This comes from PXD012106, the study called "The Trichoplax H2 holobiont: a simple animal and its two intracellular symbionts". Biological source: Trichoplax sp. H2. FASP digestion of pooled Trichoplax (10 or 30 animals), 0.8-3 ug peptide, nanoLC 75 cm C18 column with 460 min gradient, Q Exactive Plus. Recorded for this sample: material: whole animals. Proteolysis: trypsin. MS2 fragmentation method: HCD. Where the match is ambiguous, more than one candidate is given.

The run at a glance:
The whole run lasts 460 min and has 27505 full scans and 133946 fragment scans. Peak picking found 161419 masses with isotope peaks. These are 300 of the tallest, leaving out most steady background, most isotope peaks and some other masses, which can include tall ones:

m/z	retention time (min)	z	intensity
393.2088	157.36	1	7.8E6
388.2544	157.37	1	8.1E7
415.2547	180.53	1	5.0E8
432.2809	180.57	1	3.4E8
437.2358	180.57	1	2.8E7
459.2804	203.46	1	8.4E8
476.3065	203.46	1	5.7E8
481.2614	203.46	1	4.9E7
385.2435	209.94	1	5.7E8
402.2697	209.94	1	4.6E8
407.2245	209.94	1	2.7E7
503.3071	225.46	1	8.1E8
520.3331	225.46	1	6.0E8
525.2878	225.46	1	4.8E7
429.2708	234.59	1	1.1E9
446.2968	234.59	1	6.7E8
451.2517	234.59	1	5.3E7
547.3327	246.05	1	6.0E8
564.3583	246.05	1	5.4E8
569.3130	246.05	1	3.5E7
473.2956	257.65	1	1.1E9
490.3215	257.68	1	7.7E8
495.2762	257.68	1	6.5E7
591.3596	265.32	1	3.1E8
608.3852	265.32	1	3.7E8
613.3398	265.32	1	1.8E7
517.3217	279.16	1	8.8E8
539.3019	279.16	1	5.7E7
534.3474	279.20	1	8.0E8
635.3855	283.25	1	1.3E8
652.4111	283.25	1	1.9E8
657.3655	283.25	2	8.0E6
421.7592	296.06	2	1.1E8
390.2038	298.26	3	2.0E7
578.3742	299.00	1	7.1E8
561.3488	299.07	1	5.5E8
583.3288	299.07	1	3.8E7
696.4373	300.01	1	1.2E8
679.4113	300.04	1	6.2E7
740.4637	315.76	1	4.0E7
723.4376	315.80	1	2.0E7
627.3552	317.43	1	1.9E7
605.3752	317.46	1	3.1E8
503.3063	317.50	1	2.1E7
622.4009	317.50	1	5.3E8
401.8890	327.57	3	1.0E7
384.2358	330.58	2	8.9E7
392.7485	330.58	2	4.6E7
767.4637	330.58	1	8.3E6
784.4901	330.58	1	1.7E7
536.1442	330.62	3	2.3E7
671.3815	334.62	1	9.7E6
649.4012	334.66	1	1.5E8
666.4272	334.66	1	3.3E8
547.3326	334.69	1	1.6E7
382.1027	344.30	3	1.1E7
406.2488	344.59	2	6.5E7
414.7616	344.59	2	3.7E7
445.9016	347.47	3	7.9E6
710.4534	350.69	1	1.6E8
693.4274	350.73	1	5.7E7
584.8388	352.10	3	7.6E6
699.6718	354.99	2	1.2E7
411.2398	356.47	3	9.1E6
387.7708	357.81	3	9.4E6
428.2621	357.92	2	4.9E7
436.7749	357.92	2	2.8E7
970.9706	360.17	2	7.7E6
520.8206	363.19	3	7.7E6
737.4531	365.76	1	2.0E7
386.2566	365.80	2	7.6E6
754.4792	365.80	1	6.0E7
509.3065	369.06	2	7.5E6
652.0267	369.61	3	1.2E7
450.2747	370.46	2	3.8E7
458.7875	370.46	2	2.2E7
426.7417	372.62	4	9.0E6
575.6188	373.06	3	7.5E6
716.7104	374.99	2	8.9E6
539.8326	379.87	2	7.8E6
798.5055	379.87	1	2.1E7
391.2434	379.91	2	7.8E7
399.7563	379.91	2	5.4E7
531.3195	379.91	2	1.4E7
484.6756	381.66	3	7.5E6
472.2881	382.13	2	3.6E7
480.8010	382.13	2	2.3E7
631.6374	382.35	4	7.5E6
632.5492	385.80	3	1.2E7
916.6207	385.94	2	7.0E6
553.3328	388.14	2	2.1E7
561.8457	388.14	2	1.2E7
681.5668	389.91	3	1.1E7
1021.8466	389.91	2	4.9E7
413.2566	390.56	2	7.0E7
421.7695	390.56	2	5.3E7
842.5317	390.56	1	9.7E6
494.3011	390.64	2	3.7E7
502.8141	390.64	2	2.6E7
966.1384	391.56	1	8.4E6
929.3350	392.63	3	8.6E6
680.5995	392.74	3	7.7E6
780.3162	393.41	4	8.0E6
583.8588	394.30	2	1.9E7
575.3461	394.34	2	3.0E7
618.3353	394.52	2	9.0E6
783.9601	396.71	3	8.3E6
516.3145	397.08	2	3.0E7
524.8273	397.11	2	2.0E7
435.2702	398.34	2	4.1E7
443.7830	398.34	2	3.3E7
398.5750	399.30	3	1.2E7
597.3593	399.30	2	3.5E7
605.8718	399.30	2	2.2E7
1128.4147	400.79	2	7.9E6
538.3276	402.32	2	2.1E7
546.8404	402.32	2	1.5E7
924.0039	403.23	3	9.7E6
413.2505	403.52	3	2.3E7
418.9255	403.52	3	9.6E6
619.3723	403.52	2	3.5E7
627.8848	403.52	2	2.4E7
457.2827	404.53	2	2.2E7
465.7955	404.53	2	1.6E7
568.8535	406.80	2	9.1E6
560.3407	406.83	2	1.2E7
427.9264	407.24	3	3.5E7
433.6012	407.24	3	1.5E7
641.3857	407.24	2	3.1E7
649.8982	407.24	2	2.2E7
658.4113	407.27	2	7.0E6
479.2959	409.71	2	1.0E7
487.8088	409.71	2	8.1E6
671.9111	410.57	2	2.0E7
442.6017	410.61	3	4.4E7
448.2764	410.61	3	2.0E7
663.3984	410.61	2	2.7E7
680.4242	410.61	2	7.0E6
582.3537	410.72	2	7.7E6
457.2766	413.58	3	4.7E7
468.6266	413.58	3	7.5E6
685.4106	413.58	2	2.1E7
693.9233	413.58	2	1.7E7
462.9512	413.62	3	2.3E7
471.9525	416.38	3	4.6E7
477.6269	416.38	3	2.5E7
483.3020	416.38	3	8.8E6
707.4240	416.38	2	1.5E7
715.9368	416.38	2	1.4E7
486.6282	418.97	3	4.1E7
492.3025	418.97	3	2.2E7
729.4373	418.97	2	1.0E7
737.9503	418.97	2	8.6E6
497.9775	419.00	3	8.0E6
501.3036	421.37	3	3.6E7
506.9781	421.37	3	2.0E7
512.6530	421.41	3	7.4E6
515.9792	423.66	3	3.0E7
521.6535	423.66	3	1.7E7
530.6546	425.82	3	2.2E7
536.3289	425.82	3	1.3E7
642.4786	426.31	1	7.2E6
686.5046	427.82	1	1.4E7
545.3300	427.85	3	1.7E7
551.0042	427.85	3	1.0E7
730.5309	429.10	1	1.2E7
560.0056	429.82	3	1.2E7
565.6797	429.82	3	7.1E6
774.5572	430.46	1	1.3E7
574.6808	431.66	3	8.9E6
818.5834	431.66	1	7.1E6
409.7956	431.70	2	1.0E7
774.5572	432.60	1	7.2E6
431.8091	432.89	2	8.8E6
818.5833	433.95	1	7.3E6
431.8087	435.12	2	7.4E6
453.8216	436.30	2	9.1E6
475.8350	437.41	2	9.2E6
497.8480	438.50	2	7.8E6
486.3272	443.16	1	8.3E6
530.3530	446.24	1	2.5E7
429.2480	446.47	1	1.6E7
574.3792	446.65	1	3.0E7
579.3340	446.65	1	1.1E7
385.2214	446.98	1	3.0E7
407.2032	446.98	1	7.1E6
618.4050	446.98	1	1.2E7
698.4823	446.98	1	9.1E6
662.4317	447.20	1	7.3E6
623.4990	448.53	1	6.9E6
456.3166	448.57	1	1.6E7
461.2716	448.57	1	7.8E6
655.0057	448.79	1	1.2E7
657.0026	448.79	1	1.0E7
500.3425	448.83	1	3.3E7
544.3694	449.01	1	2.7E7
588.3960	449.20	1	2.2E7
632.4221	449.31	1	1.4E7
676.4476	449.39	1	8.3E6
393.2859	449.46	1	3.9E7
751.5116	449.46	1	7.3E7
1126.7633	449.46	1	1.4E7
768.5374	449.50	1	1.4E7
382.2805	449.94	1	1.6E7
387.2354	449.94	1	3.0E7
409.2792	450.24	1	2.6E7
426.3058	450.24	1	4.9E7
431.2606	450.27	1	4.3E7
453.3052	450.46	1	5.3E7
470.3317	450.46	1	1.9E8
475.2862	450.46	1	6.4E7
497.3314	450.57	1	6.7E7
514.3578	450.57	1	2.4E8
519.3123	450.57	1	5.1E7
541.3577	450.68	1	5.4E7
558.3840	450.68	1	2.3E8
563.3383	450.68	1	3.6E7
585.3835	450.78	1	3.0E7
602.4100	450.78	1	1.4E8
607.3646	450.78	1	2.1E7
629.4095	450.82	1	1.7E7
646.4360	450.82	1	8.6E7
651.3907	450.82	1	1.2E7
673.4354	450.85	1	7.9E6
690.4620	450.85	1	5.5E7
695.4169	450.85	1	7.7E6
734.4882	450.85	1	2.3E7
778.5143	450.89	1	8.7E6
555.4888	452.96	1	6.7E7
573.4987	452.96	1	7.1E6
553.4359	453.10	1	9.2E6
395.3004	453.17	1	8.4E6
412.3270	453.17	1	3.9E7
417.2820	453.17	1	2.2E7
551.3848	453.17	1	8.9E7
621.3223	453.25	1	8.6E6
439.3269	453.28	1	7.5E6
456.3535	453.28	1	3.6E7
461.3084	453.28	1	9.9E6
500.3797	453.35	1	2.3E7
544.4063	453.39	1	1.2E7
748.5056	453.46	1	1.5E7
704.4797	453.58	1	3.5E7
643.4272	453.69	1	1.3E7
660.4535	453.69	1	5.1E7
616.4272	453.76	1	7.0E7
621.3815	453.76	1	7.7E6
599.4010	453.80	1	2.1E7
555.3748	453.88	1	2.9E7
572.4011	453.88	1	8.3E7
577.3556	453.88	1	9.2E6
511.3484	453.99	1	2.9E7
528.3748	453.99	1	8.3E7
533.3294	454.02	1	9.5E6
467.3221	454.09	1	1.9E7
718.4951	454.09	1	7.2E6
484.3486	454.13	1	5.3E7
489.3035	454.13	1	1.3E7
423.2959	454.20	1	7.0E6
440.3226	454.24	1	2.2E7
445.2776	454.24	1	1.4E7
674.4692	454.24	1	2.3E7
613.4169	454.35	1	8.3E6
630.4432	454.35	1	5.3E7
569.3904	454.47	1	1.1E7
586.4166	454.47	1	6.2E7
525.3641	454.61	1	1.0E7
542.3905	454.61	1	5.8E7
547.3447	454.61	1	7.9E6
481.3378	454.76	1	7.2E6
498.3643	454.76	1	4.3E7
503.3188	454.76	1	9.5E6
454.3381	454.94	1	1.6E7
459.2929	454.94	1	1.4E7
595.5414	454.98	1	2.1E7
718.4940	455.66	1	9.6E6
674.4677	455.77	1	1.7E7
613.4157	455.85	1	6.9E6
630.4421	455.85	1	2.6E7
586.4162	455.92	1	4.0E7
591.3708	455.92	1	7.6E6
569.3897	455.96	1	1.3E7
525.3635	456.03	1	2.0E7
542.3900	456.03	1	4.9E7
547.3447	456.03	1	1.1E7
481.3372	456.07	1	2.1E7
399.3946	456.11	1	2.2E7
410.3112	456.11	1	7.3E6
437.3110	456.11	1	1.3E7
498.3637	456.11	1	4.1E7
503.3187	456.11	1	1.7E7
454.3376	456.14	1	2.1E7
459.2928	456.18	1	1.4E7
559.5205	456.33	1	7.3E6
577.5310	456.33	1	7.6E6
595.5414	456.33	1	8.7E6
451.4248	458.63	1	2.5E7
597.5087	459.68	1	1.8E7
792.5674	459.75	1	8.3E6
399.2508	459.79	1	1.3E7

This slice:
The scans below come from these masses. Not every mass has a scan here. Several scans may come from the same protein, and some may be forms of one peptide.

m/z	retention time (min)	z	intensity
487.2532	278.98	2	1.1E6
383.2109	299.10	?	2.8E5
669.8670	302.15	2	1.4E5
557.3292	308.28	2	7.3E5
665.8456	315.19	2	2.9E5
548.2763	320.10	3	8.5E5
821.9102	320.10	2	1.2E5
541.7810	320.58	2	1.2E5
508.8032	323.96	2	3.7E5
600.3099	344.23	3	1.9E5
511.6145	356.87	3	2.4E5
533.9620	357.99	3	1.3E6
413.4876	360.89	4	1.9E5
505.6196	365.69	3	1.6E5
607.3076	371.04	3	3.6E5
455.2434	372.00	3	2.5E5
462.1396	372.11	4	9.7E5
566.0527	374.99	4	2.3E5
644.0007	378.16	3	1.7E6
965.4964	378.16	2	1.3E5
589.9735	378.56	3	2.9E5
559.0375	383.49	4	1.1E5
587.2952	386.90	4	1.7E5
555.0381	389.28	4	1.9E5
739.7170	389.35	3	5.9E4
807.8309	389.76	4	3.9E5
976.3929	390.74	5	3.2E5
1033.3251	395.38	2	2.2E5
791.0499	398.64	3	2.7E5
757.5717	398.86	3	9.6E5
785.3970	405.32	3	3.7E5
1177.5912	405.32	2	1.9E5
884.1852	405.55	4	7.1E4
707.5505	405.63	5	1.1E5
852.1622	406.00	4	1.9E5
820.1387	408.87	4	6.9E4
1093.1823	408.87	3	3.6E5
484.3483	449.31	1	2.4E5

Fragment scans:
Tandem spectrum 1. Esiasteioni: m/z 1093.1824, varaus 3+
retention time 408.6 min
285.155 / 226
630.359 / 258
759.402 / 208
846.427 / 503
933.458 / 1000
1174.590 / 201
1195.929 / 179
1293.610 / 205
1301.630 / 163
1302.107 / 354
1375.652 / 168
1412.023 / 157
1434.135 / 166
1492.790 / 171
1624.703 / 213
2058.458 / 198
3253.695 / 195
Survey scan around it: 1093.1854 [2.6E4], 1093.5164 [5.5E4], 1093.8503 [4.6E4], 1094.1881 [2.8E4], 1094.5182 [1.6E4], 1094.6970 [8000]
Candidates, best first:
1. ANVEDFPTC[+57.0215]IHLVSDEFEQLSSEALEAAR: 0.90
Protein: Ribosomal protein L10e/L16 domain-containing protein (TRIADDRAFT_63086, B3RMZ0, Trichoplax adhaerens)
Ion assignments: 933.458 y9 | 846.427 y8 | 630.359 y6 | 285.155 b3 | 759.402 y7 | 1174.590 y11 | 1301.630 y23 2+

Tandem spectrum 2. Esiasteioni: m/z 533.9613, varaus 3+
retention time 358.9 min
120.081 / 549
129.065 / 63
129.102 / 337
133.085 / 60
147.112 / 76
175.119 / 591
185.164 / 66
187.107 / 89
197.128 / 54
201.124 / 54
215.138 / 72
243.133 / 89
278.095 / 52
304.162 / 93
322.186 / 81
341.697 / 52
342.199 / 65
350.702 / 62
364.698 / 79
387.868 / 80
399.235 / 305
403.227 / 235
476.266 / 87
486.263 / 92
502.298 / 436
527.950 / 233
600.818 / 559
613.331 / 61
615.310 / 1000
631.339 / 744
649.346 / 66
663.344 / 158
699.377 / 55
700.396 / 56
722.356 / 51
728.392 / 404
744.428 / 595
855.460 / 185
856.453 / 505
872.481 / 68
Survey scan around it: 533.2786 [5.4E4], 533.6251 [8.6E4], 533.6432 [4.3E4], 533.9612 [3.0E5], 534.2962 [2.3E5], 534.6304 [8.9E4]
Candidates, best first:
1. IRSEEIQIEVVER: 0.99
Protein: Band 7 domain-containing protein (TRIADDRAFT_28679, B3S497, Trichoplax adhaerens)
Ion assignments: 615.310 b5 | 631.339 y5 | 744.428 y6 | 175.119 y1 | 856.453 b7 | 502.298 y4 | 728.392 b6 | 403.227 y3 | 527.950 p-H2O 3+ | 855.460 y7-NH3 | 304.162 y2 | 486.263 b4 | 243.133 int(EI) | 476.266 b8-H2O 2+ | 364.698 b6 2+ | 215.138 int(EI-CO) | 872.481 y7 | 342.199 int(IEV) | 613.331 y5-H2O | 700.396 a6

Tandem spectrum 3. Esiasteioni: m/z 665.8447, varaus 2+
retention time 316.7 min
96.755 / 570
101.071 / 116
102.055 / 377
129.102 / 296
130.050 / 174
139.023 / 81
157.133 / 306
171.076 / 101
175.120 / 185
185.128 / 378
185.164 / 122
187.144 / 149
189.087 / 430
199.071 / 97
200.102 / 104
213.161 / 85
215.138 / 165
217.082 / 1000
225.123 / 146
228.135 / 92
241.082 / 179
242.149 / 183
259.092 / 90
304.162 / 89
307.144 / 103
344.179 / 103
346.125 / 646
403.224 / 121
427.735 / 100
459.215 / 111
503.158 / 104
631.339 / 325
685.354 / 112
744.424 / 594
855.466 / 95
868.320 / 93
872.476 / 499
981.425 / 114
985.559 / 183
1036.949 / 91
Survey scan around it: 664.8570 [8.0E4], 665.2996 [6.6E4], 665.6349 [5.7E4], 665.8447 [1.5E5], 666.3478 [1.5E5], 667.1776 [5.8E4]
Against scan 2, this peptide measures about 269.19 Da lighter. The peaks in common include scan 2's y1, y2, y3, y5, y6 and y7. Shifted by that mass: scan 2's b4 to 217.082 (b2 here), b5 to 346.125 (b3 here), b6 to 459.215 (b4 here).
Candidates, best first:
1. SEEIQIEVVER: 0.99
Protein: Band 7 domain-containing protein (TRIADDRAFT_28679, B3S497, Trichoplax adhaerens)
Ion assignments: 217.082 b2 | 346.125 b3 | 744.424 y6 | 872.476 y7 | 189.087 a2 | 102.055 imm(E) | 631.339 y5 | 175.120 y1 | 242.149 int(IQ) | 985.559 y8 | 241.082 int(EE-H2O) | 403.224 y3 | 101.071 imm(Q) | 459.215 b4 | 427.735 y7-H2O 2+ | 199.071 b2-H2O | 855.466 y7-NH3 | 259.092 int(EE) | 304.162 y2

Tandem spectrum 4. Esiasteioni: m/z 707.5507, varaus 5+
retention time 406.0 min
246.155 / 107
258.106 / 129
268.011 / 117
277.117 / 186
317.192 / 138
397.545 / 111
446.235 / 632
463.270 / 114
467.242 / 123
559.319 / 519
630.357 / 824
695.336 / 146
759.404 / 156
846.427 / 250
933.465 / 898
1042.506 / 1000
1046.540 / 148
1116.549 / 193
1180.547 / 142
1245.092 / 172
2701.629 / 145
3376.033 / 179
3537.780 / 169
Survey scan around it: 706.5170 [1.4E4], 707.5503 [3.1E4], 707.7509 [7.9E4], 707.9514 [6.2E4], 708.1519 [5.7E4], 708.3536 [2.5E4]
Compared with scan 1, the neutral mass is about 256.19 Da heavier. Shared peaks include that scan's y6, y7, y8 and y9.
Candidates, best first:
1. KKANVEDFPTC[+57.0215]IHLVSDEFEQLSSEALEAAR: 0.90
Protein: Ribosomal protein L10e/L16 domain-containing protein (TRIADDRAFT_63086, B3RMZ0, Trichoplax adhaerens)
Ion assignments: 1042.506 b18 2+ | 933.465 y9 | 630.357 y6 | 446.235 y4 | 559.319 y5 | 846.427 y8 | 277.117 int(EF) | 759.404 y7 | 1046.540 y10 | 695.336 b18 3+ | 1180.547 b20 2+ | 317.192 y3 | 258.106 int(EQ) | 467.242 y9 2+ | 246.155 y2

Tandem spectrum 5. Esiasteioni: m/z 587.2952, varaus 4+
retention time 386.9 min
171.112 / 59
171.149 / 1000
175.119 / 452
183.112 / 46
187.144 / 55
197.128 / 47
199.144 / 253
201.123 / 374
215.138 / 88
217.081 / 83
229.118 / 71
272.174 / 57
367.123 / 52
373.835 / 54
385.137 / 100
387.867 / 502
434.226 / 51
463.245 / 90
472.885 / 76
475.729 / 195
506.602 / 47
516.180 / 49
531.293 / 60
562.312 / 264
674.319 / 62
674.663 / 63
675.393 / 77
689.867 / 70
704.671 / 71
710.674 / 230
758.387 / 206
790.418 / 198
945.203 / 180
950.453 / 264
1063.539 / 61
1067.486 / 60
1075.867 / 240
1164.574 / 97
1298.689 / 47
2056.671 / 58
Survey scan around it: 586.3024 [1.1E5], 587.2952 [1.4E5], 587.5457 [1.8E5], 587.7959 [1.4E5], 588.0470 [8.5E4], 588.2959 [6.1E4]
Candidates, best first:
1. VVEGSEMVHTLTIC[+57.0215]DIVC[+57.0215]KR: 0.99
Protein: Uncharacterized protein (TRIADDRAFT_59086, B3S4H4, Trichoplax adhaerens)
Ion assignments: 171.149 a2 | 175.119 y1 | 201.123 int(VE-CO) | 562.312 y4 | 950.453 y7 | 199.144 b2 | 758.387 y12 2+ | 790.418 y6 | 475.729 y7 2+ | 1164.574 y9 | 463.245 y3 | 215.138 int(TL) | 217.081 int(SE) | 675.393 y5 | 229.118 int(VE) | 689.867 y11 2+ | 1063.539 y8 | 187.144 int(TL-CO) | 197.128 int(TL-H2O)

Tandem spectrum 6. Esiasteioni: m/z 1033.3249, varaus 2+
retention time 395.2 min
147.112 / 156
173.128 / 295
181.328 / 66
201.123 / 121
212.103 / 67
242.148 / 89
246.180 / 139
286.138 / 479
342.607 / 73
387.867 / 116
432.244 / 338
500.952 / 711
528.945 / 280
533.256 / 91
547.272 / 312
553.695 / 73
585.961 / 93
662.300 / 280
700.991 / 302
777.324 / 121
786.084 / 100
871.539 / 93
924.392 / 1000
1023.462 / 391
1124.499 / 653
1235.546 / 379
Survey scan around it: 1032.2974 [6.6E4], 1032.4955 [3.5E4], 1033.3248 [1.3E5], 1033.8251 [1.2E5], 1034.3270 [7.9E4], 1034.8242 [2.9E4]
Candidates, best first: not identified

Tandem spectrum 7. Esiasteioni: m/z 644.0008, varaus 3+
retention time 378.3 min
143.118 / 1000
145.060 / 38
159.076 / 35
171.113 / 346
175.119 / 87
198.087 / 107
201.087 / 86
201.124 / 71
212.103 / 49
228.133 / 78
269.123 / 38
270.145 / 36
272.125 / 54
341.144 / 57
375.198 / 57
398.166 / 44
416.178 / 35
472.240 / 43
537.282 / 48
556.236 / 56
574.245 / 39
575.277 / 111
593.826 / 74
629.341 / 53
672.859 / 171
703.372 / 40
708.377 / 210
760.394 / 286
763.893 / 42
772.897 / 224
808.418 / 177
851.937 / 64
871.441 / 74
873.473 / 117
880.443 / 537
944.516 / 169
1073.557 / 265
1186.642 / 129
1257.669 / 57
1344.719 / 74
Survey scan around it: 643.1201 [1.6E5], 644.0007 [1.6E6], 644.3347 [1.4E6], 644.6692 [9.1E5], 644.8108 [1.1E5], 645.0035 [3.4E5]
Candidates, best first:
1. AVGSAEASAIEAIGKAEAER: 0.99
Protein: Band 7 domain-containing protein (TRIADDRAFT_28679, B3S497, Trichoplax adhaerens)
Ion assignments: 143.118 a2 | 880.443 y18 2+ | 171.113 b2 | 760.394 y7 | 1073.557 y10 | 772.897 y15 2+ | 708.377 y14 2+ | 808.418 y16 2+ | 672.859 y13 2+ | 944.516 y9 | 1186.642 y11 | 873.473 y8 | 575.277 y5 | 175.119 y1 | 201.087 int(AE) | 228.133 b3 | 593.826 y11 2+ | 1344.719 y13 | 871.441 y18-H2O 2+ | 851.937 y17 2+ | 375.198 y3 | 1257.669 y12 | 272.125 int(AEA) | 629.341 y12 2+ | 537.282 y10 2+ | 763.893 y15-H2O 2+ | 703.372 y6 | 145.060 int(GS) | 159.076 int(SA)

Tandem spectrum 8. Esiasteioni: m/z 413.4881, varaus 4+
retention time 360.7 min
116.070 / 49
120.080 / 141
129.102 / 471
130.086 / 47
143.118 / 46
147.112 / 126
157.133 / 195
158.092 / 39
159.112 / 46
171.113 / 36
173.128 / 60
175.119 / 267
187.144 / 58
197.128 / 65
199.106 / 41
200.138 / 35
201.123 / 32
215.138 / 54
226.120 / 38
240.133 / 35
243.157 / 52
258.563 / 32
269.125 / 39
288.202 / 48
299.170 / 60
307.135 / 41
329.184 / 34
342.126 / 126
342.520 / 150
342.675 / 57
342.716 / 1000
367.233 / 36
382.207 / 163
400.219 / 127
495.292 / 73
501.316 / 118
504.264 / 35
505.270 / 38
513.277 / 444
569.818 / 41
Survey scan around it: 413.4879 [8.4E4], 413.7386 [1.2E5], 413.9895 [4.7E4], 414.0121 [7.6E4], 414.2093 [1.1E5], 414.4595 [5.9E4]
Candidates, best first:
1. IGQTILPEDPQKRR: 0.95
Protein: JmjC domain-containing protein (TRIADDRAFT_64017, B3RZL6, Trichoplax adhaerens)
Ion assignments: 342.716 y5 2+ | 513.277 y8 2+ | 175.119 y1 | 382.207 b4-H2O | 342.520 y8 3+ | 400.219 b4 | 342.126 int(PED) | 495.292 b5-H2O | 197.128 int(TI-H2O) | 299.170 b3 | 187.144 int(TI-CO) | 215.138 int(TI) | 143.118 a2 | 569.818 y9 2+ | 158.092 y1-NH3 | 226.120 int(PQ) | 171.113 b2

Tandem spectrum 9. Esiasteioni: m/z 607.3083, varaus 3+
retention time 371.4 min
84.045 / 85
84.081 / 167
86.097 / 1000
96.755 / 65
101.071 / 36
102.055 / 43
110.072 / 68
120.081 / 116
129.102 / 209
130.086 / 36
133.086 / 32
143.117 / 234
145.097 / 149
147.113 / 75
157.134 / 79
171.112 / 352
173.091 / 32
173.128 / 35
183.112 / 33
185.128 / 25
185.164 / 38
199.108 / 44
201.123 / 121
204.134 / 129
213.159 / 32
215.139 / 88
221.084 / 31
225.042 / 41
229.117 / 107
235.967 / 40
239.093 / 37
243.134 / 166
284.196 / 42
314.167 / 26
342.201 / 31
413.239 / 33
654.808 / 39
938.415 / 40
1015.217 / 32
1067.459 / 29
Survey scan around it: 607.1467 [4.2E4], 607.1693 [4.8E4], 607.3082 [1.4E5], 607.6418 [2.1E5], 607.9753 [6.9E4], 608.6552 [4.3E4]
Candidates, best first:
1. VAIEVIQEFDNDKDGK: 0.99
Protein: JmjC domain-containing protein (TRIADDRAFT_64017, B3RZL6, Trichoplax adhaerens)
Ion assignments: 86.097 imm(L/I) | 171.112 b2 | 143.117 a2 | 129.102 y1-H2O | 84.081 imm(K-NH3) | 243.134 int(IE) | 204.134 y2 | 201.123 int(EV-CO) | 120.081 imm(F) | 229.117 int(EV) | 215.139 int(IE-CO) | 84.045 imm(E-H2O) | 157.134 int(AI-CO) | 147.113 y1 | 102.055 imm(E) | 284.196 b3 | 938.415 y8 | 654.808 y11 2+ | 185.164 int(VI-CO) | 130.086 y1-NH3 | 101.071 imm(Q) | 413.239 b4 | 213.159 int(VI) | 342.201 int(IEV) | 1067.459 y9 | 185.128 int(AI)

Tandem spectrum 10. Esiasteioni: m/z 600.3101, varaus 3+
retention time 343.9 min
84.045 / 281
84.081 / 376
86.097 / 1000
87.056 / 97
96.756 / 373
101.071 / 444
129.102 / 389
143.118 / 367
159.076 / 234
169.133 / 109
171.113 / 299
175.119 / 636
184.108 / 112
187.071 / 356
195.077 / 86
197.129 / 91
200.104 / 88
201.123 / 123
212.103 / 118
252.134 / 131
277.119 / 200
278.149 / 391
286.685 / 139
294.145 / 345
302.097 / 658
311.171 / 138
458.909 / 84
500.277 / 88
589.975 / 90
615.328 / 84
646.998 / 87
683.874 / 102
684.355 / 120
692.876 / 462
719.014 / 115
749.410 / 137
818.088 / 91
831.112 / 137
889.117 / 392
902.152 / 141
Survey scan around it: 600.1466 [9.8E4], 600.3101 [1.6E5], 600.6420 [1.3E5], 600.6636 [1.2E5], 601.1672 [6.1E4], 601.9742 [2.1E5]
Candidates, best first:
1. DADIGVAEANRDAGIRR: 0.90
Protein: Band 7 domain-containing protein (TRIADDRAFT_28679, B3S497, Trichoplax adhaerens)
Ion assignments: 86.097 imm(L/I) | 302.097 b3 | 175.119 y1 | 692.876 y13 2+ | 187.071 b2 | 84.045 imm(E-H2O) | 159.076 a2 | 286.685 y5 2+ | 749.410 y14 2+ | 684.355 y13-NH3 2+ | 683.874 y13-H2O 2+ | 87.056 imm(N)

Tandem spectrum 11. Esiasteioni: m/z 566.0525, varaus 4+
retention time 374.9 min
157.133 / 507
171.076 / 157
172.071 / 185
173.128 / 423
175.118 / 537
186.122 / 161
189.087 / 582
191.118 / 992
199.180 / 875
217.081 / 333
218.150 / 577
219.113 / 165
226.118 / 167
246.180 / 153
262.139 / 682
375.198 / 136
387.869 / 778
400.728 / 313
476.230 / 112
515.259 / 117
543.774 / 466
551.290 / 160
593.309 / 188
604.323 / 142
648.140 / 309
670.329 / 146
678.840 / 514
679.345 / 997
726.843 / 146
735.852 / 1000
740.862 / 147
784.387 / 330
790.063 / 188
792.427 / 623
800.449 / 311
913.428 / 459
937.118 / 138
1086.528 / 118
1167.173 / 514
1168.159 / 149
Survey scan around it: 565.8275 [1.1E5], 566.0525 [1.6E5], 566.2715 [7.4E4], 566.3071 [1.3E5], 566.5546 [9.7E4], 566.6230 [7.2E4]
Candidates, best first:
1. SINHVQLLGNVGNDPVKVDDK: 0.99
Protein: Single-stranded DNA-binding protein (TRIADDRAFT_61842, B3SC42, Trichoplax adhaerens)
Ion assignments: 679.345 b6 | 262.139 y2 | 792.427 b7 | 189.087 y3 2+ | 678.840 y13 2+ | 543.774 y10 2+ | 173.128 a2 | 400.728 y7 2+ | 800.449 y7 | 593.309 y11 2+ | 551.290 b5 | 670.329 y13-NH3 2+ | 604.323 y5 | 1086.528 y10 | 515.259 y9 2+ | 476.230 y4

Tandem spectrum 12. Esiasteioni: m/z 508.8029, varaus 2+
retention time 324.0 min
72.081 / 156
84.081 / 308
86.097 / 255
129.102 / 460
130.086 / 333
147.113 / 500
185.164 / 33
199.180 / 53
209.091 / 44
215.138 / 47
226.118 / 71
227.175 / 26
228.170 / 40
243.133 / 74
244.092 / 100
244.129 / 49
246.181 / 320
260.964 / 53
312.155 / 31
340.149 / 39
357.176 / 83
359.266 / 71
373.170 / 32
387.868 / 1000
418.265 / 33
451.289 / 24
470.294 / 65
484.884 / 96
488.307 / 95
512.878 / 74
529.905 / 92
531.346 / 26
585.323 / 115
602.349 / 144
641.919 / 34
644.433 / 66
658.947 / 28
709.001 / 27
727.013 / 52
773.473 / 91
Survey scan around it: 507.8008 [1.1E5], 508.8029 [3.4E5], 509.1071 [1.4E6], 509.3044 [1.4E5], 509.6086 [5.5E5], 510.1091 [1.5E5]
Candidates, best first:
1. DKELIATVK: 0.99
Protein: Band 7 domain-containing protein (TRIADDRAFT_28679, B3S497, Trichoplax adhaerens)
Ion assignments: 147.113 y1 | 129.102 y1-H2O | 130.086 y1-NH3 | 246.181 y2 | 84.081 imm(K-NH3) | 86.097 imm(L/I) | 72.081 imm(V) | 773.473 y7 | 226.118 b2-H2O | 644.433 y6 | 244.129 b2 | 228.170 y2-H2O | 418.265 y4 | 373.170 b3 | 531.346 y5 | 451.289 y8 2+

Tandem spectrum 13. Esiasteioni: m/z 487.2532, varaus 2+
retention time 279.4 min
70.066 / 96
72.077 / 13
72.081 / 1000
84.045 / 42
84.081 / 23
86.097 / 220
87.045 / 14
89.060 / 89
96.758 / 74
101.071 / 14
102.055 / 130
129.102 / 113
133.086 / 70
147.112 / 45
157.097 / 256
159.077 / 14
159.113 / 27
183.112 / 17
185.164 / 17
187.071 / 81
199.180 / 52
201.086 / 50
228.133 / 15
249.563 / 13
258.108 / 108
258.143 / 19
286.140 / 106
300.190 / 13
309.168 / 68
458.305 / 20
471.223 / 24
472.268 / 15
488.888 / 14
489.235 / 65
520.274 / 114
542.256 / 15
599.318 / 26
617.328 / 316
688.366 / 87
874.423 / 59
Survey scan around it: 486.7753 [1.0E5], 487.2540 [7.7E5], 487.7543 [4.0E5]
Candidates, best first:
1. VGEAPPFEK: 0.99
Protein: Uncharacterized protein (TRIADDRAFT_59086, B3S4H4, Trichoplax adhaerens)
Ion assignments: 72.081 imm(V) | 617.328 y5 | 157.097 b2 | 102.055 imm(E) | 520.274 y4 | 129.102 a2 | 258.108 int(GEA) | 286.140 b3 | 70.066 imm(P) | 688.366 y6 | 187.071 int(GE) | 309.168 y5 2+ | 874.423 y8 | 201.086 int(EA) | 147.112 y1 | 84.045 imm(E-H2O) | 599.318 y5-H2O | 471.223 int(PPFE) | 84.081 imm(K-NH3) | 258.143 a3 | 159.077 int(GE-CO)

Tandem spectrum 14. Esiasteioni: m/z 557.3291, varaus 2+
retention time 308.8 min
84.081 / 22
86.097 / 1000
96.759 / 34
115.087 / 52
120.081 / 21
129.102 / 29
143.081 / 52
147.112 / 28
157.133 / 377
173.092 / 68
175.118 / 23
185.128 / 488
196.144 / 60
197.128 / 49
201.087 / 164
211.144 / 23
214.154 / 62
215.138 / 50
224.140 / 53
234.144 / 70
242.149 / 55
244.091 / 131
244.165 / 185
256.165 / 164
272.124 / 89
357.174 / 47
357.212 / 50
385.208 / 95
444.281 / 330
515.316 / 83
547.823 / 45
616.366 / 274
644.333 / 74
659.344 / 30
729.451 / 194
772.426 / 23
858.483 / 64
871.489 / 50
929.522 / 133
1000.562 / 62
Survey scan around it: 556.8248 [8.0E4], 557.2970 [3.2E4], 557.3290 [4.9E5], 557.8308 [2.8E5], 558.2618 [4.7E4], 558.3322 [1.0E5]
Candidates, best first:
1. IAAEITAPLSK: 0.99
Protein: Band 7 domain-containing protein (TRIADDRAFT_28679, B3S497, Trichoplax adhaerens)
Ion assignments: 86.097 imm(L/I) | 185.128 b2 | 157.133 a2 | 444.281 y4 | 616.366 y6 | 729.451 y7 | 201.087 int(AE) | 256.165 b3 | 929.522 y9 | 385.208 b4 | 272.124 int(AAE) | 515.316 y5 | 234.144 y2 | 173.092 int(TA) | 858.483 y8 | 1000.562 y10 | 143.081 int(AA) | 115.087 int(AA-CO) | 215.138 int(IT) | 357.212 a4 | 197.128 int(IT-H2O) | 129.102 y1-H2O | 147.112 y1 | 211.144 int(PL) | 84.081 imm(K-NH3)

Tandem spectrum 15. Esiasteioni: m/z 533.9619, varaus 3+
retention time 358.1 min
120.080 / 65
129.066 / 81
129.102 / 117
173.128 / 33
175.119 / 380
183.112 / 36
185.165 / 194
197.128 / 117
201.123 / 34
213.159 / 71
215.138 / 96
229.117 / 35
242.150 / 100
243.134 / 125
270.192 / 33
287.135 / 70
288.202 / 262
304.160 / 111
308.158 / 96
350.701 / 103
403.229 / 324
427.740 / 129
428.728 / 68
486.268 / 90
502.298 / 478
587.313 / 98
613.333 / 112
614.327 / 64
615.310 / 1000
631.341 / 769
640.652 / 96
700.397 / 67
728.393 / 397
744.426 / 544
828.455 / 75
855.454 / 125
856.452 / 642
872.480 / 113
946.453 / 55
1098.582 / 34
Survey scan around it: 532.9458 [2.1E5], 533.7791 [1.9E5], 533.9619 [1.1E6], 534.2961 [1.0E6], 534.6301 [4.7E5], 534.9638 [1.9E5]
The same precursor as scan 2. Shared peaks include scan 2's b7, y1, y2, y3, y4, y5, y6 and y7.
Candidates, best first:
1. IRSEEIQIEVVER: 0.99
Protein: Band 7 domain-containing protein (TRIADDRAFT_28679, B3S497, Trichoplax adhaerens)
Ion assignments: 615.310 b5 | 631.341 y5 | 856.452 b7 | 744.426 y6 | 502.298 y4 | 728.393 b6 | 175.119 y1 | 403.229 y3 | 427.740 y7-H2O 2+ | 855.454 y7-NH3 | 243.134 int(EI) | 872.480 y7 | 613.333 y5-H2O | 304.160 y2 | 242.150 int(IQ) | 587.313 a5 | 308.158 b5 2+ | 215.138 int(EI-CO) | 486.268 b4 | 828.455 a7 | 287.135 y2-NH3 | 428.728 b7 2+ | 700.397 a6 | 229.117 int(EV) | 201.123 int(EV-CO) | 1098.582 b9 | 270.192 b2

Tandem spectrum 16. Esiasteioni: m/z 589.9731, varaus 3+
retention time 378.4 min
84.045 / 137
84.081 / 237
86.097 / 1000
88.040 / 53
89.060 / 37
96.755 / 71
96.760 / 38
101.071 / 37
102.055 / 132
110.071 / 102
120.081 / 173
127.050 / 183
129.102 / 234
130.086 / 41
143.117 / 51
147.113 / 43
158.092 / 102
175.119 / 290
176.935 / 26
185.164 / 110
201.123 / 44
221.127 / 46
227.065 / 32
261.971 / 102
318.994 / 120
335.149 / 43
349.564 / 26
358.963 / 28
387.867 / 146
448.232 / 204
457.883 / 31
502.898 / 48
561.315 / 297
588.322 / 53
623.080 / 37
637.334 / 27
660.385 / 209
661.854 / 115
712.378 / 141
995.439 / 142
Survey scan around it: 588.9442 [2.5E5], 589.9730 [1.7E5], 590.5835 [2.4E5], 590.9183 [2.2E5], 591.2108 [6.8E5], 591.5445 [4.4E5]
Candidates, best first:
1. GLLHSENEDIVIIC[+57.0215]R: 0.98
Protein: Cytosol aminopeptidase domain-containing protein (TRIADDRAFT_37059, B3RJ17, Trichoplax adhaerens)
Ion assignments: 86.097 imm(L/I) | 561.315 y4 | 175.119 y1 | 660.385 y5 | 448.232 y3 | 995.439 b9 | 84.045 imm(E-H2O) | 102.055 imm(E) | 110.071 imm(H) | 158.092 y1-NH3 | 88.040 imm(D) | 143.117 a2 | 335.149 y2 | 637.334 b6

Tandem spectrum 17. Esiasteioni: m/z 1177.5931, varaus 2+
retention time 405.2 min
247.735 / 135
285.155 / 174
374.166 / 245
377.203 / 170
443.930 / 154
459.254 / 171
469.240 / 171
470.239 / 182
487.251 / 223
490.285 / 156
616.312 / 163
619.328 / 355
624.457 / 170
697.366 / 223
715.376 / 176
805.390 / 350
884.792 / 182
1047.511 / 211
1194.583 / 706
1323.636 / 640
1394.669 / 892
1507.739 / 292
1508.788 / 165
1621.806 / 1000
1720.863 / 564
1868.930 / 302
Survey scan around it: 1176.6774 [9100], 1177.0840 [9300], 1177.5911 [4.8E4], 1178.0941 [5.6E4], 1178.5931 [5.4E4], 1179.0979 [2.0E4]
Candidates, best first:
1. TTNGLFVNLAEFELGEELTEK: 0.99
Protein: Uncharacterized protein (TRIADDRAFT_59086, B3S4H4, Trichoplax adhaerens)
Ion assignments: 1621.806 y14 | 1394.669 y12 | 1194.583 y10 | 1323.636 y11 | 1720.863 y15 | 619.328 y5 | 805.390 y7 | 1507.739 y13 | 374.166 b4 | 487.251 b5 | 1047.511 y9 | 715.376 b7-H2O | 285.155 int(NGL) | 469.240 b5-H2O | 459.254 a5 | 377.203 y3 | 616.312 b6-H2O | 490.285 y4

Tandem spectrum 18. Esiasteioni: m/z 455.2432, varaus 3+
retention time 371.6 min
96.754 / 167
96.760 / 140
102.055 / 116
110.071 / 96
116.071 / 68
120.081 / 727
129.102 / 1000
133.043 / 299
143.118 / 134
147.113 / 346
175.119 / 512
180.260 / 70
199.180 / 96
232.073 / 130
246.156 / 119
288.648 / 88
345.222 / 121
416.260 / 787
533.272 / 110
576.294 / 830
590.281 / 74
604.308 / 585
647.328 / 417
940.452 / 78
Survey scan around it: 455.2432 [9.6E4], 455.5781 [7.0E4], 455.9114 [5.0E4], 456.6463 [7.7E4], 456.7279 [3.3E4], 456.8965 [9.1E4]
Candidates, best first:
1. KADAFALAC[+57.0215]AVAR: 0.99
Protein: Cytosol aminopeptidase domain-containing protein (TRIADDRAFT_37059, B3RJ17, Trichoplax adhaerens)
Ion assignments: 576.294 y5 | 416.260 y4 | 120.081 imm(F) | 604.308 b6 | 175.119 y1 | 647.328 y6 | 133.043 imm(C(cam)) | 232.073 int(AC[+57.0215]) | 345.222 y3 | 246.156 y2 | 533.272 b5 | 288.648 y5 2+

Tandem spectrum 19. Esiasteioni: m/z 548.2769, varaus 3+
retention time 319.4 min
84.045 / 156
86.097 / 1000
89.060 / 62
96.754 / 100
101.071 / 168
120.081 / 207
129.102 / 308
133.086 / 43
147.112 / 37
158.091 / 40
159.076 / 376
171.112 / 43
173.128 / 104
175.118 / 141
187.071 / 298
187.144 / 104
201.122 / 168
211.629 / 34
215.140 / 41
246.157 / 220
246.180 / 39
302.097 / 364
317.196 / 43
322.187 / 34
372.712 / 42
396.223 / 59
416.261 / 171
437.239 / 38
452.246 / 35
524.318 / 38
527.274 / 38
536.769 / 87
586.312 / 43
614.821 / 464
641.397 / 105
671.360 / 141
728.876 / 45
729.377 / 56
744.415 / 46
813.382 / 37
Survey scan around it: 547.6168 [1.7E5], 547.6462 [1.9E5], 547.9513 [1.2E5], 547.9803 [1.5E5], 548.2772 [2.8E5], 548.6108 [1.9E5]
Compared with scan 10, this peptide measures about 156.10 Da lighter. Shared peaks include that scan's b2, b3 and y1. Moved by the same mass, divided by the ion's charge: scan 10's y13 2+ to 614.821 (y12 2+ here), y14 2+ to 671.360 (y13 2+ here).
Candidates, best first:
1. DADIGVAEANRDAGIR: 0.90
Protein: Band 7 domain-containing protein (TRIADDRAFT_28679, B3S497, Trichoplax adhaerens)
Ion assignments: 86.097 imm(L/I) | 614.821 y12 2+ | 159.076 a2 | 302.097 b3 | 187.071 b2 | 416.261 y4 | 84.045 imm(E-H2O) | 175.118 y1 | 671.360 y13 2+ | 729.377 y14 2+ 13C | 728.876 y14 2+ | 171.112 int(IG) | 586.312 y11 2+ | 158.091 y1-NH3

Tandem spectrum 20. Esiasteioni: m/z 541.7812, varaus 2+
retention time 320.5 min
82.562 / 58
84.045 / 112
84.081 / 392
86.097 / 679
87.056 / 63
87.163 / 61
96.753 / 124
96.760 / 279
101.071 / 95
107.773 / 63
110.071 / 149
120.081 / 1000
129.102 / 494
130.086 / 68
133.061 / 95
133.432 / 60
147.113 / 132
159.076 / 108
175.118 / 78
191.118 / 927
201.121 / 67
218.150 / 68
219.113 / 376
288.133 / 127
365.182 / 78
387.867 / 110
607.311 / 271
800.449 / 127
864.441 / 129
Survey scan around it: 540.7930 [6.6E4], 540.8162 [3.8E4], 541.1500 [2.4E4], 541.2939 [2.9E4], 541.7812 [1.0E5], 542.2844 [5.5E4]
Candidates, best first:
1. AFSAVLEM[+15.9949]AK: 0.99
Protein: Uncharacterized protein (TRIADDRAFT_21030, B3RNW5, Trichoplax adhaerens)
Ion assignments: 120.081 imm(F) | 191.118 a2 | 86.097 imm(L/I) | 129.102 y1-H2O | 84.081 imm(K-NH3) | 219.113 b2 | 607.311 y5 | 147.113 y1 | 864.441 y8 | 288.133 b3-H2O | 800.449 y8-CH4SO | 84.045 imm(E-H2O) | 159.076 int(SA) | 365.182 y3 | 130.086 y1-NH3 | 218.150 y2 | 201.121 y2-NH3

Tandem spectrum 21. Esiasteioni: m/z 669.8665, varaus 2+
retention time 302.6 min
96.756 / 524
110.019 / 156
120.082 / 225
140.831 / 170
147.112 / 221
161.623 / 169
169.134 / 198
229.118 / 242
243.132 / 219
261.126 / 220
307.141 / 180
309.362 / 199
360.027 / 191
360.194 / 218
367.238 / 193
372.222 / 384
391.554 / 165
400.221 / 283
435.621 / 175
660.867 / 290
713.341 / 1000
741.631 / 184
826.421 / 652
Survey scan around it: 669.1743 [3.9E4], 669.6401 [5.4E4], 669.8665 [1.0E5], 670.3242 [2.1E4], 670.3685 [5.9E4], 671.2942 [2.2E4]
Candidates, best first:
1. IGQTILPEDPQK: 0.90
Protein: JmjC domain-containing protein (TRIADDRAFT_64017, B3RZL6, Trichoplax adhaerens)
Ion assignments: 713.341 y6 | 826.421 y7 | 372.222 y3 | 660.867 p-H2O 2+ | 400.221 b4 | 147.112 y1

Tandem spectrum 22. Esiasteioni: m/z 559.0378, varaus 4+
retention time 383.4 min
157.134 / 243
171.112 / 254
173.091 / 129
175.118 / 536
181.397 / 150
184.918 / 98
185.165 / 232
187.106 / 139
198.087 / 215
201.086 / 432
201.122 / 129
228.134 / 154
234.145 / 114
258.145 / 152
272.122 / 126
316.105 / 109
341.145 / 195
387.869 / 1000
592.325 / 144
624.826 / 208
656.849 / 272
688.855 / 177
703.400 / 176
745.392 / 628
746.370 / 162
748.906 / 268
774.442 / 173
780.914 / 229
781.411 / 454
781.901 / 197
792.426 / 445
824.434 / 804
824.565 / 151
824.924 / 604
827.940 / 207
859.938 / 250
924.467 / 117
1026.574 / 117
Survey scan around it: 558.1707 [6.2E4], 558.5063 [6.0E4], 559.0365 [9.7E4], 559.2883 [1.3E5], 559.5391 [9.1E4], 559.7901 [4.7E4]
Compared with scan 7, this peptide measures about 303.14 Da heavier. Shared peaks include scan 7's b2, b3 and y1. Shifted by that mass, divided by the ion's charge: scan 7's y10 2+ to 688.855 (y12 2+ here), y11 2+ to 745.392 (y13 2+ here), y12 2+ to 780.914 (y14 2+ here), y13 2+ to 824.434 (y15 2+ here), y14 2+ to 859.938 (y16 2+ here).
Candidates, best first:
1. AVGSAEASAIEAIGKAEAERM[+15.9949]R: 0.90
Protein: Band 7 domain-containing protein (TRIADDRAFT_28679, B3S497, Trichoplax adhaerens)
Ion assignments: 824.434 y15 2+ | 745.392 y13 2+ | 175.118 y1 | 792.426 y15-CH4SO 2+ | 656.849 y12-CH4SO 2+ | 748.906 y14-CH4SO 2+ | 171.112 b2 | 859.938 y16 2+ | 780.914 y14 2+ | 827.940 y16-CH4SO 2+ | 688.855 y12 2+ | 228.134 b3 | 272.122 int(AEA) | 924.467 y17 2+

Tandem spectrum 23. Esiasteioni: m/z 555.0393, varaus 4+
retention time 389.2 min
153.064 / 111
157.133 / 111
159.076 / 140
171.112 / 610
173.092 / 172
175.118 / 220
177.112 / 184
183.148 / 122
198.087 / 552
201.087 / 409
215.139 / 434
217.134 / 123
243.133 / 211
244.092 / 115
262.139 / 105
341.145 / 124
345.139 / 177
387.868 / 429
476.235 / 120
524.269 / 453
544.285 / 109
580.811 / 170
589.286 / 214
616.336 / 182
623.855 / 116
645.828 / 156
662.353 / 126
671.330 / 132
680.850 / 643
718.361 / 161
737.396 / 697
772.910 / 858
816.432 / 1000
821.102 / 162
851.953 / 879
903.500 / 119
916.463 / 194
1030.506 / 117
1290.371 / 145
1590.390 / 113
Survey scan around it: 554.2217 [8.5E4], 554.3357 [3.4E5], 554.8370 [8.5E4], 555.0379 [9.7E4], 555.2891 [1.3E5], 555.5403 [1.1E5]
Compared with scan 22, the neutral mass is about 15.99 Da lighter. The peaks in common include that scan's b2 and y1. Shifted by that mass, divided by the ion's charge: scan 22's y12 2+ to 680.850, y13 2+ to 737.396, y14 2+ to 772.910, y15 2+ to 816.432, y16 2+ to 851.953.
Candidates, best first:
1. AVGSAEASAIEAIGKAEAERMR: 0.99
Protein: Band 7 domain-containing protein (TRIADDRAFT_28679, B3S497, Trichoplax adhaerens)
Ion assignments: 816.432 y15 2+ | 851.953 y16 2+ | 772.910 y14 2+ | 737.396 y13 2+ | 680.850 y12 2+ | 171.112 b2 | 524.269 y9 2+ | 215.139 int(IE-CO) | 201.087 int(AE) | 175.118 y1 | 243.133 int(IE) | 916.463 y17 2+ | 616.336 y11 2+ | 345.139 int(GSAE) | 173.092 int(AE-CO) | 580.811 y10 2+ | 159.076 int(SA) | 1030.506 y9-NH3

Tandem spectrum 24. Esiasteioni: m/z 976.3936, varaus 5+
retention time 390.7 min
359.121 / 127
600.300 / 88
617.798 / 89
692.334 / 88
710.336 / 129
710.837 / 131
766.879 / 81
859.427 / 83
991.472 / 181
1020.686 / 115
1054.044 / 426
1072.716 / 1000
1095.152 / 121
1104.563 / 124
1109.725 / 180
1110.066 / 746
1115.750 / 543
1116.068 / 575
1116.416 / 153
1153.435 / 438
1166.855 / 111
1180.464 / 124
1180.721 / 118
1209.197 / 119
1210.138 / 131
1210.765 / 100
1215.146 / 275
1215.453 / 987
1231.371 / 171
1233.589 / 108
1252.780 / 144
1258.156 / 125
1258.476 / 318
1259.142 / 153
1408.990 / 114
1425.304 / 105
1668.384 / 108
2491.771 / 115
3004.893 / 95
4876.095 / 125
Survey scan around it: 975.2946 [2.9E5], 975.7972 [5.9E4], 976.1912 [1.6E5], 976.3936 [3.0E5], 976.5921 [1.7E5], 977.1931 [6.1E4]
Candidates, best first: unassigned

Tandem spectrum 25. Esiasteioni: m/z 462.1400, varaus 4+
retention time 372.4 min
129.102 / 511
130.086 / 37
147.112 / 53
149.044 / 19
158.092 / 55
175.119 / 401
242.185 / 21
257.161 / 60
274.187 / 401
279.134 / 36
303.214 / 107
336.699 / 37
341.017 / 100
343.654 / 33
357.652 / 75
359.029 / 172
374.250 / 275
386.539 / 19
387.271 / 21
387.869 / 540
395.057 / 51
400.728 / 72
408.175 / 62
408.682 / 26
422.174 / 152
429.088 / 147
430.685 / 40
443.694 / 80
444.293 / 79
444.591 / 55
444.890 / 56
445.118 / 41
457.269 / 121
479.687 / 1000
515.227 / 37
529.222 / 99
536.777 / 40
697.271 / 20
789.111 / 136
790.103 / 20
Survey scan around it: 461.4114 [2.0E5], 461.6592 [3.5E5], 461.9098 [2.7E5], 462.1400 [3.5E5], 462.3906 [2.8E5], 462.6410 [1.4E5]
Candidates, best first: no confident match

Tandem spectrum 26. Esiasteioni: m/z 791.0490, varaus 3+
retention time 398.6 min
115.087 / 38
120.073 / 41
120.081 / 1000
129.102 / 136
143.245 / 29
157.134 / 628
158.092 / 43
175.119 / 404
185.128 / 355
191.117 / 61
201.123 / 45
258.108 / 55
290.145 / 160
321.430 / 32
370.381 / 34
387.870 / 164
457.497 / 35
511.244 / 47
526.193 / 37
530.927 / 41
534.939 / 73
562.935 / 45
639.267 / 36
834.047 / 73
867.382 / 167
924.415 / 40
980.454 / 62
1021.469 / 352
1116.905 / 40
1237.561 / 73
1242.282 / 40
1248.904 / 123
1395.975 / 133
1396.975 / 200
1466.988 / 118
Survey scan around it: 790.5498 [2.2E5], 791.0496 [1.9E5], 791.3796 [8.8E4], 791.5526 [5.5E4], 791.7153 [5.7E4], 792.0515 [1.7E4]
Candidates, best first:
1. DSEGHIDILQEIPSAEEFWR: 0.90
Protein: JmjC domain-containing protein (TRIADDRAFT_64017, B3RZL6, Trichoplax adhaerens)
Ion assignments: 120.081 imm(F) | 175.119 y1 | 1021.469 y8 | 867.382 b8 | 1237.561 b11 | 980.454 b9 | 258.108 int(QE) | 511.244 y8 2+ | 158.092 y1-NH3 | 924.415 y7 | 526.193 b5 | 639.267 b6

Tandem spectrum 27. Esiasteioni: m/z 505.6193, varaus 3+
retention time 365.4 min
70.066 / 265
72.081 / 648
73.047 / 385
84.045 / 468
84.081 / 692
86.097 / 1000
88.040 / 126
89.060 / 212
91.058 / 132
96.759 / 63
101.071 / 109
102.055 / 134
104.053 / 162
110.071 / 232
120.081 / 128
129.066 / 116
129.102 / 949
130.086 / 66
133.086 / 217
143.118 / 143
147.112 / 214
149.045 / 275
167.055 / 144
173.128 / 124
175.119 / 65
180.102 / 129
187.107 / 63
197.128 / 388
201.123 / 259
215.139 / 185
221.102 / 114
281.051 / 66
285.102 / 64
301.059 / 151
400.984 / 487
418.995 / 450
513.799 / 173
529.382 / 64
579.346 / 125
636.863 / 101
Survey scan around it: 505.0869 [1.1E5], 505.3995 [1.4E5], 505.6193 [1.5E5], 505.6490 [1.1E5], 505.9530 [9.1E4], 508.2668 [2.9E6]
Candidates, best first:
1. EIDIEEKEILRK: 0.90
Protein: Band 7 domain-containing protein (TRIADDRAFT_28679, B3S497, Trichoplax adhaerens)
Ion assignments: 86.097 imm(L/I) | 129.102 y1-H2O | 84.081 imm(K-NH3) | 84.045 imm(E-H2O) | 147.112 y1 | 215.139 a2 | 513.799 y8-H2O 2+ | 102.055 a1 | 88.040 imm(D) | 579.346 y9 2+ | 636.863 y10 2+ | 130.086 y1-NH3 | 529.382 y4

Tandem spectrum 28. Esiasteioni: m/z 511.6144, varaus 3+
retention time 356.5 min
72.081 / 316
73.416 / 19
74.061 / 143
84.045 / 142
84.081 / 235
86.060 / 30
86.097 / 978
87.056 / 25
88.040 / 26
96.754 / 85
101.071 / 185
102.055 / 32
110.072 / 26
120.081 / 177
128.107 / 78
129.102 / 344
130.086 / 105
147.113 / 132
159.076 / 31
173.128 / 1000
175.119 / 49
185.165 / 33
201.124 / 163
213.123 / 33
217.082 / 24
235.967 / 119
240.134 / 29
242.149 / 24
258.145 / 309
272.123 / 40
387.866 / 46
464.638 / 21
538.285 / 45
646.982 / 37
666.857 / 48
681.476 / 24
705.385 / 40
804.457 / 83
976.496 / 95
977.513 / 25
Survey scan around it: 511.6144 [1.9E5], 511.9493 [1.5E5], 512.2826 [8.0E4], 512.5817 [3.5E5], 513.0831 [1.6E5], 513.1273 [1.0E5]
Candidates, best first:
1. TVSGLVGDVSSDRLK: 0.90
Protein: glutathione transferase (TRIADDRAFT_63522, B3RM22, Trichoplax adhaerens)
Ion assignments: 173.128 a2 | 86.097 imm(L/I) | 129.102 y1-H2O | 72.081 imm(V) | 258.145 int(SGL) | 84.081 imm(K-NH3) | 201.124 b2 | 74.061 y1 2+ | 147.113 y1 | 130.086 y1-NH3 | 976.496 y9 | 804.457 y7 | 666.857 y13 2+ | 538.285 y10 2+ | 705.385 y6 | 272.123 int(VGD) | 240.134 int(SGL-H2O) | 88.040 imm(D)

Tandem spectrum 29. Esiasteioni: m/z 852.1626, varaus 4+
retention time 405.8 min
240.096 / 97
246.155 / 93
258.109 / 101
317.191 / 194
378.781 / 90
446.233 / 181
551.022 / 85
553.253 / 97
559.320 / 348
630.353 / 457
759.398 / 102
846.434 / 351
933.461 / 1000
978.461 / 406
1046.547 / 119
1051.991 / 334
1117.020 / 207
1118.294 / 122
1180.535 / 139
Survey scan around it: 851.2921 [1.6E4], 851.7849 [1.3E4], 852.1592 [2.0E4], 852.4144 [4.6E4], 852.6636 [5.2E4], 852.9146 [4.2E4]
Against scan 4, this peptide measures about 128.10 Da lighter. The peaks in common include scan 4's y3, y4, y5, y6, y7, y8, y9 and y10. Moved by the same mass, divided by the ion's charge: that scan's b18 2+ to 978.461 (b17 2+ here).
Candidates, best first:
1. KANVEDFPTC[+57.0215]IHLVSDEFEQLSSEALEAAR: 0.90
Protein: Ribosomal protein L10e/L16 domain-containing protein (TRIADDRAFT_63086, B3RMZ0, Trichoplax adhaerens)
Ion assignments: 933.461 y9 | 630.353 y6 | 978.461 b17 2+ | 846.434 y8 | 559.320 y5 | 1051.991 b18 2+ | 317.191 y3 | 446.233 y4 | 1180.535 b20 2+ | 1046.547 y10 | 759.398 y7 | 258.109 int(EQ) | 240.096 int(EQ-H2O) | 246.155 y2

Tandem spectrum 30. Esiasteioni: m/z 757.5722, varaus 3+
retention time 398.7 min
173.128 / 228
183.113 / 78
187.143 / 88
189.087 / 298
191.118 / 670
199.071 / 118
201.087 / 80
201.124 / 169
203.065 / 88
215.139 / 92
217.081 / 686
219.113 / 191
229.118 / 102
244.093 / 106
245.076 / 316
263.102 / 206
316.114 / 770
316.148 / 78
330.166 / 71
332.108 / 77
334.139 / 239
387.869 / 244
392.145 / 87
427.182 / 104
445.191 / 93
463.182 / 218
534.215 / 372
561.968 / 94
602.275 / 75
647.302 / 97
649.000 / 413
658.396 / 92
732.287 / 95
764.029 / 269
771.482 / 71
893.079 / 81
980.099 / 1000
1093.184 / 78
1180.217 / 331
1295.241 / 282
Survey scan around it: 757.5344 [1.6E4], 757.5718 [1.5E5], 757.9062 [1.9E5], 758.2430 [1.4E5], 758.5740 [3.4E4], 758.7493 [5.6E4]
Candidates, best first: no peptide assigned

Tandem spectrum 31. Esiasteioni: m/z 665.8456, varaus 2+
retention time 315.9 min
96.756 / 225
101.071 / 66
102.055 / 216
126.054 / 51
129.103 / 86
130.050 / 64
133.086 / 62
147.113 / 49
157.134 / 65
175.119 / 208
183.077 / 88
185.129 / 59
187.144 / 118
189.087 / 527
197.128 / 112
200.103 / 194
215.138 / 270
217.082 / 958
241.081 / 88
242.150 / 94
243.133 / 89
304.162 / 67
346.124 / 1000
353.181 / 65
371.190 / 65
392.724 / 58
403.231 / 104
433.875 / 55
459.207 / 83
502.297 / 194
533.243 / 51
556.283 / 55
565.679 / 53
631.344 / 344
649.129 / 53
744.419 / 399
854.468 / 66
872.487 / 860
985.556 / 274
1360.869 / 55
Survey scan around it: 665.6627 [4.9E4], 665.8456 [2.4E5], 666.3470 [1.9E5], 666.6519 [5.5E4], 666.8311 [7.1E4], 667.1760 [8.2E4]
The same precursor as scan 3. Shared peaks include that scan's b4, y1, y2, y3, y5, y6, y7 and y8.
Candidates, best first:
1. SEEIQIEVVER: 0.99
Protein: Band 7 domain-containing protein (TRIADDRAFT_28679, B3S497, Trichoplax adhaerens)
Ion assignments: 346.124 b3 | 217.082 b2 | 872.487 y7 | 189.087 a2 | 744.419 y6 | 631.344 y5 | 985.556 y8 | 215.138 int(EI-CO) | 102.055 imm(E) | 175.119 y1 | 502.297 y4 | 403.231 y3 | 242.150 int(IQ) | 243.133 int(EI) | 459.207 b4 | 304.162 y2 | 101.071 imm(Q) | 854.468 y7-H2O | 371.190 int(EIQ) | 353.181 int(EIQ-H2O)

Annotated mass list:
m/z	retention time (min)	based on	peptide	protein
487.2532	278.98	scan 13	VGEAPPFEK	Uncharacterized protein (B3S4H4)
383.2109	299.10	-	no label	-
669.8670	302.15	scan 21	IGQTILPEDPQK	JmjC domain-containing protein (B3RZL6)
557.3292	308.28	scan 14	IAAEITAPLSK	Band 7 domain-containing protein (B3S497)
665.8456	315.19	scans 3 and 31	SEEIQIEVVER	Band 7 domain-containing protein (B3S497)
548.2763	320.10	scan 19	DADIGVAEANRDAGIR	Band 7 domain-containing protein (B3S497)
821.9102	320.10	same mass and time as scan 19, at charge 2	DADIGVAEANRDAGIR	Band 7 domain-containing protein (B3S497)
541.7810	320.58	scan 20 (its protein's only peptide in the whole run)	AFSAVLEM[+15.9949]AK	Uncharacterized protein (B3RNW5) (rests on one peptide)
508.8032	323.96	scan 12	DKELIATVK	Band 7 domain-containing protein (B3S497)
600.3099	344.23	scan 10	DADIGVAEANRDAGIRR	Band 7 domain-containing protein (B3S497)
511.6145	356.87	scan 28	TVSGLVGDVSSDRLK	glutathione transferase (B3RM22)
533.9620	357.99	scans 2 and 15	IRSEEIQIEVVER	Band 7 domain-containing protein (B3S497)
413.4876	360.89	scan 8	IGQTILPEDPQKRR	JmjC domain-containing protein (B3RZL6)
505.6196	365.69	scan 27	EIDIEEKEILRK	Band 7 domain-containing protein (B3S497)
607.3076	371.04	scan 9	VAIEVIQEFDNDKDGK	JmjC domain-containing protein (B3RZL6)
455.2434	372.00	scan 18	KADAFALAC[+57.0215]AVAR	Cytosol aminopeptidase domain-containing protein (B3RJ17)
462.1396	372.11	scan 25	no label	-
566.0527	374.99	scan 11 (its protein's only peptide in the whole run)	SINHVQLLGNVGNDPVKVDDK	Single-stranded DNA-binding protein (B3SC42) (rests on one peptide)
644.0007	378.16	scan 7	AVGSAEASAIEAIGKAEAER	Band 7 domain-containing protein (B3S497)
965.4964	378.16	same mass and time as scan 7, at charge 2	AVGSAEASAIEAIGKAEAER	Band 7 domain-containing protein (B3S497)
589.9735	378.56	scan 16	GLLHSENEDIVIIC[+57.0215]R	Cytosol aminopeptidase domain-containing protein (B3RJ17)
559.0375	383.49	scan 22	AVGSAEASAIEAIGKAEAERM[+15.9949]R	Band 7 domain-containing protein (B3S497)
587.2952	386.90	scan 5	VVEGSEMVHTLTIC[+57.0215]DIVC[+57.0215]KR	Uncharacterized protein (B3S4H4)
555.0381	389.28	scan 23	AVGSAEASAIEAIGKAEAERMR	Band 7 domain-containing protein (B3S497)
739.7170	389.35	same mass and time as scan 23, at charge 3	AVGSAEASAIEAIGKAEAERMR	Band 7 domain-containing protein (B3S497)
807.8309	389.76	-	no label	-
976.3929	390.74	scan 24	no label	-
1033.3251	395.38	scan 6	no label	-
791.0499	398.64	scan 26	DSEGHIDILQEIPSAEEFWR	JmjC domain-containing protein (B3RZL6)
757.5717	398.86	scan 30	no label	-
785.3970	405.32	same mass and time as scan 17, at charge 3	TTNGLFVNLAEFELGEELTEK	Uncharacterized protein (B3S4H4)
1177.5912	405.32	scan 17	TTNGLFVNLAEFELGEELTEK	Uncharacterized protein (B3S4H4)
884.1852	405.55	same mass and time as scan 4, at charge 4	KKANVEDFPTC[+57.0215]IHLVSDEFEQLSSEALEAAR	Ribosomal protein L10e/L16 domain-containing protein (B3RMZ0)
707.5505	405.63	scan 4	KKANVEDFPTC[+57.0215]IHLVSDEFEQLSSEALEAAR	Ribosomal protein L10e/L16 domain-containing protein (B3RMZ0)
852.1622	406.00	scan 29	KANVEDFPTC[+57.0215]IHLVSDEFEQLSSEALEAAR	Ribosomal protein L10e/L16 domain-containing protein (B3RMZ0)
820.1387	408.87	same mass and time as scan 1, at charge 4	ANVEDFPTC[+57.0215]IHLVSDEFEQLSSEALEAAR	Ribosomal protein L10e/L16 domain-containing protein (B3RMZ0)
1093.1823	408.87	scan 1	ANVEDFPTC[+57.0215]IHLVSDEFEQLSSEALEAAR	Ribosomal protein L10e/L16 domain-containing protein (B3RMZ0)
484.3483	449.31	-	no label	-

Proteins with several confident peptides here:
- Scans 1, 4 and 29: 3 peptides of Ribosomal protein L10e/L16 domain-containing protein (TRIADDRAFT_63086, B3RMZ0, Trichoplax adhaerens). These scans cover residues 39-69 of its 214 residues.
- Scans 2, 3, 7, 10, 12, 14, 15, 19, 22, 23, 27 and 31: 9 peptides of Band 7 domain-containing protein (TRIADDRAFT_28679, B3S497, Trichoplax adhaerens). These scans cover residues 177-193, 251-263, 266-286, 320-341 and 366-376 of its 426 residues.
- Scans 5, 13 and 17: 3 peptides of Uncharacterized protein (TRIADDRAFT_59086, B3S4H4, Trichoplax adhaerens). These scans cover residues 56-76, 114-133 and 138-146 of its 173 residues.
- Scans 8, 9, 21 and 26: 4 peptides of JmjC domain-containing protein (TRIADDRAFT_64017, B3RZL6, Trichoplax adhaerens). These scans cover residues 41-60, 347-360 and 451-466 of its 600 residues.
- Scans 16 and 18: 2 peptides of Cytosol aminopeptidase domain-containing protein (TRIADDRAFT_37059, B3RJ17, Trichoplax adhaerens). These scans cover residues 105-132 of its 505 residues.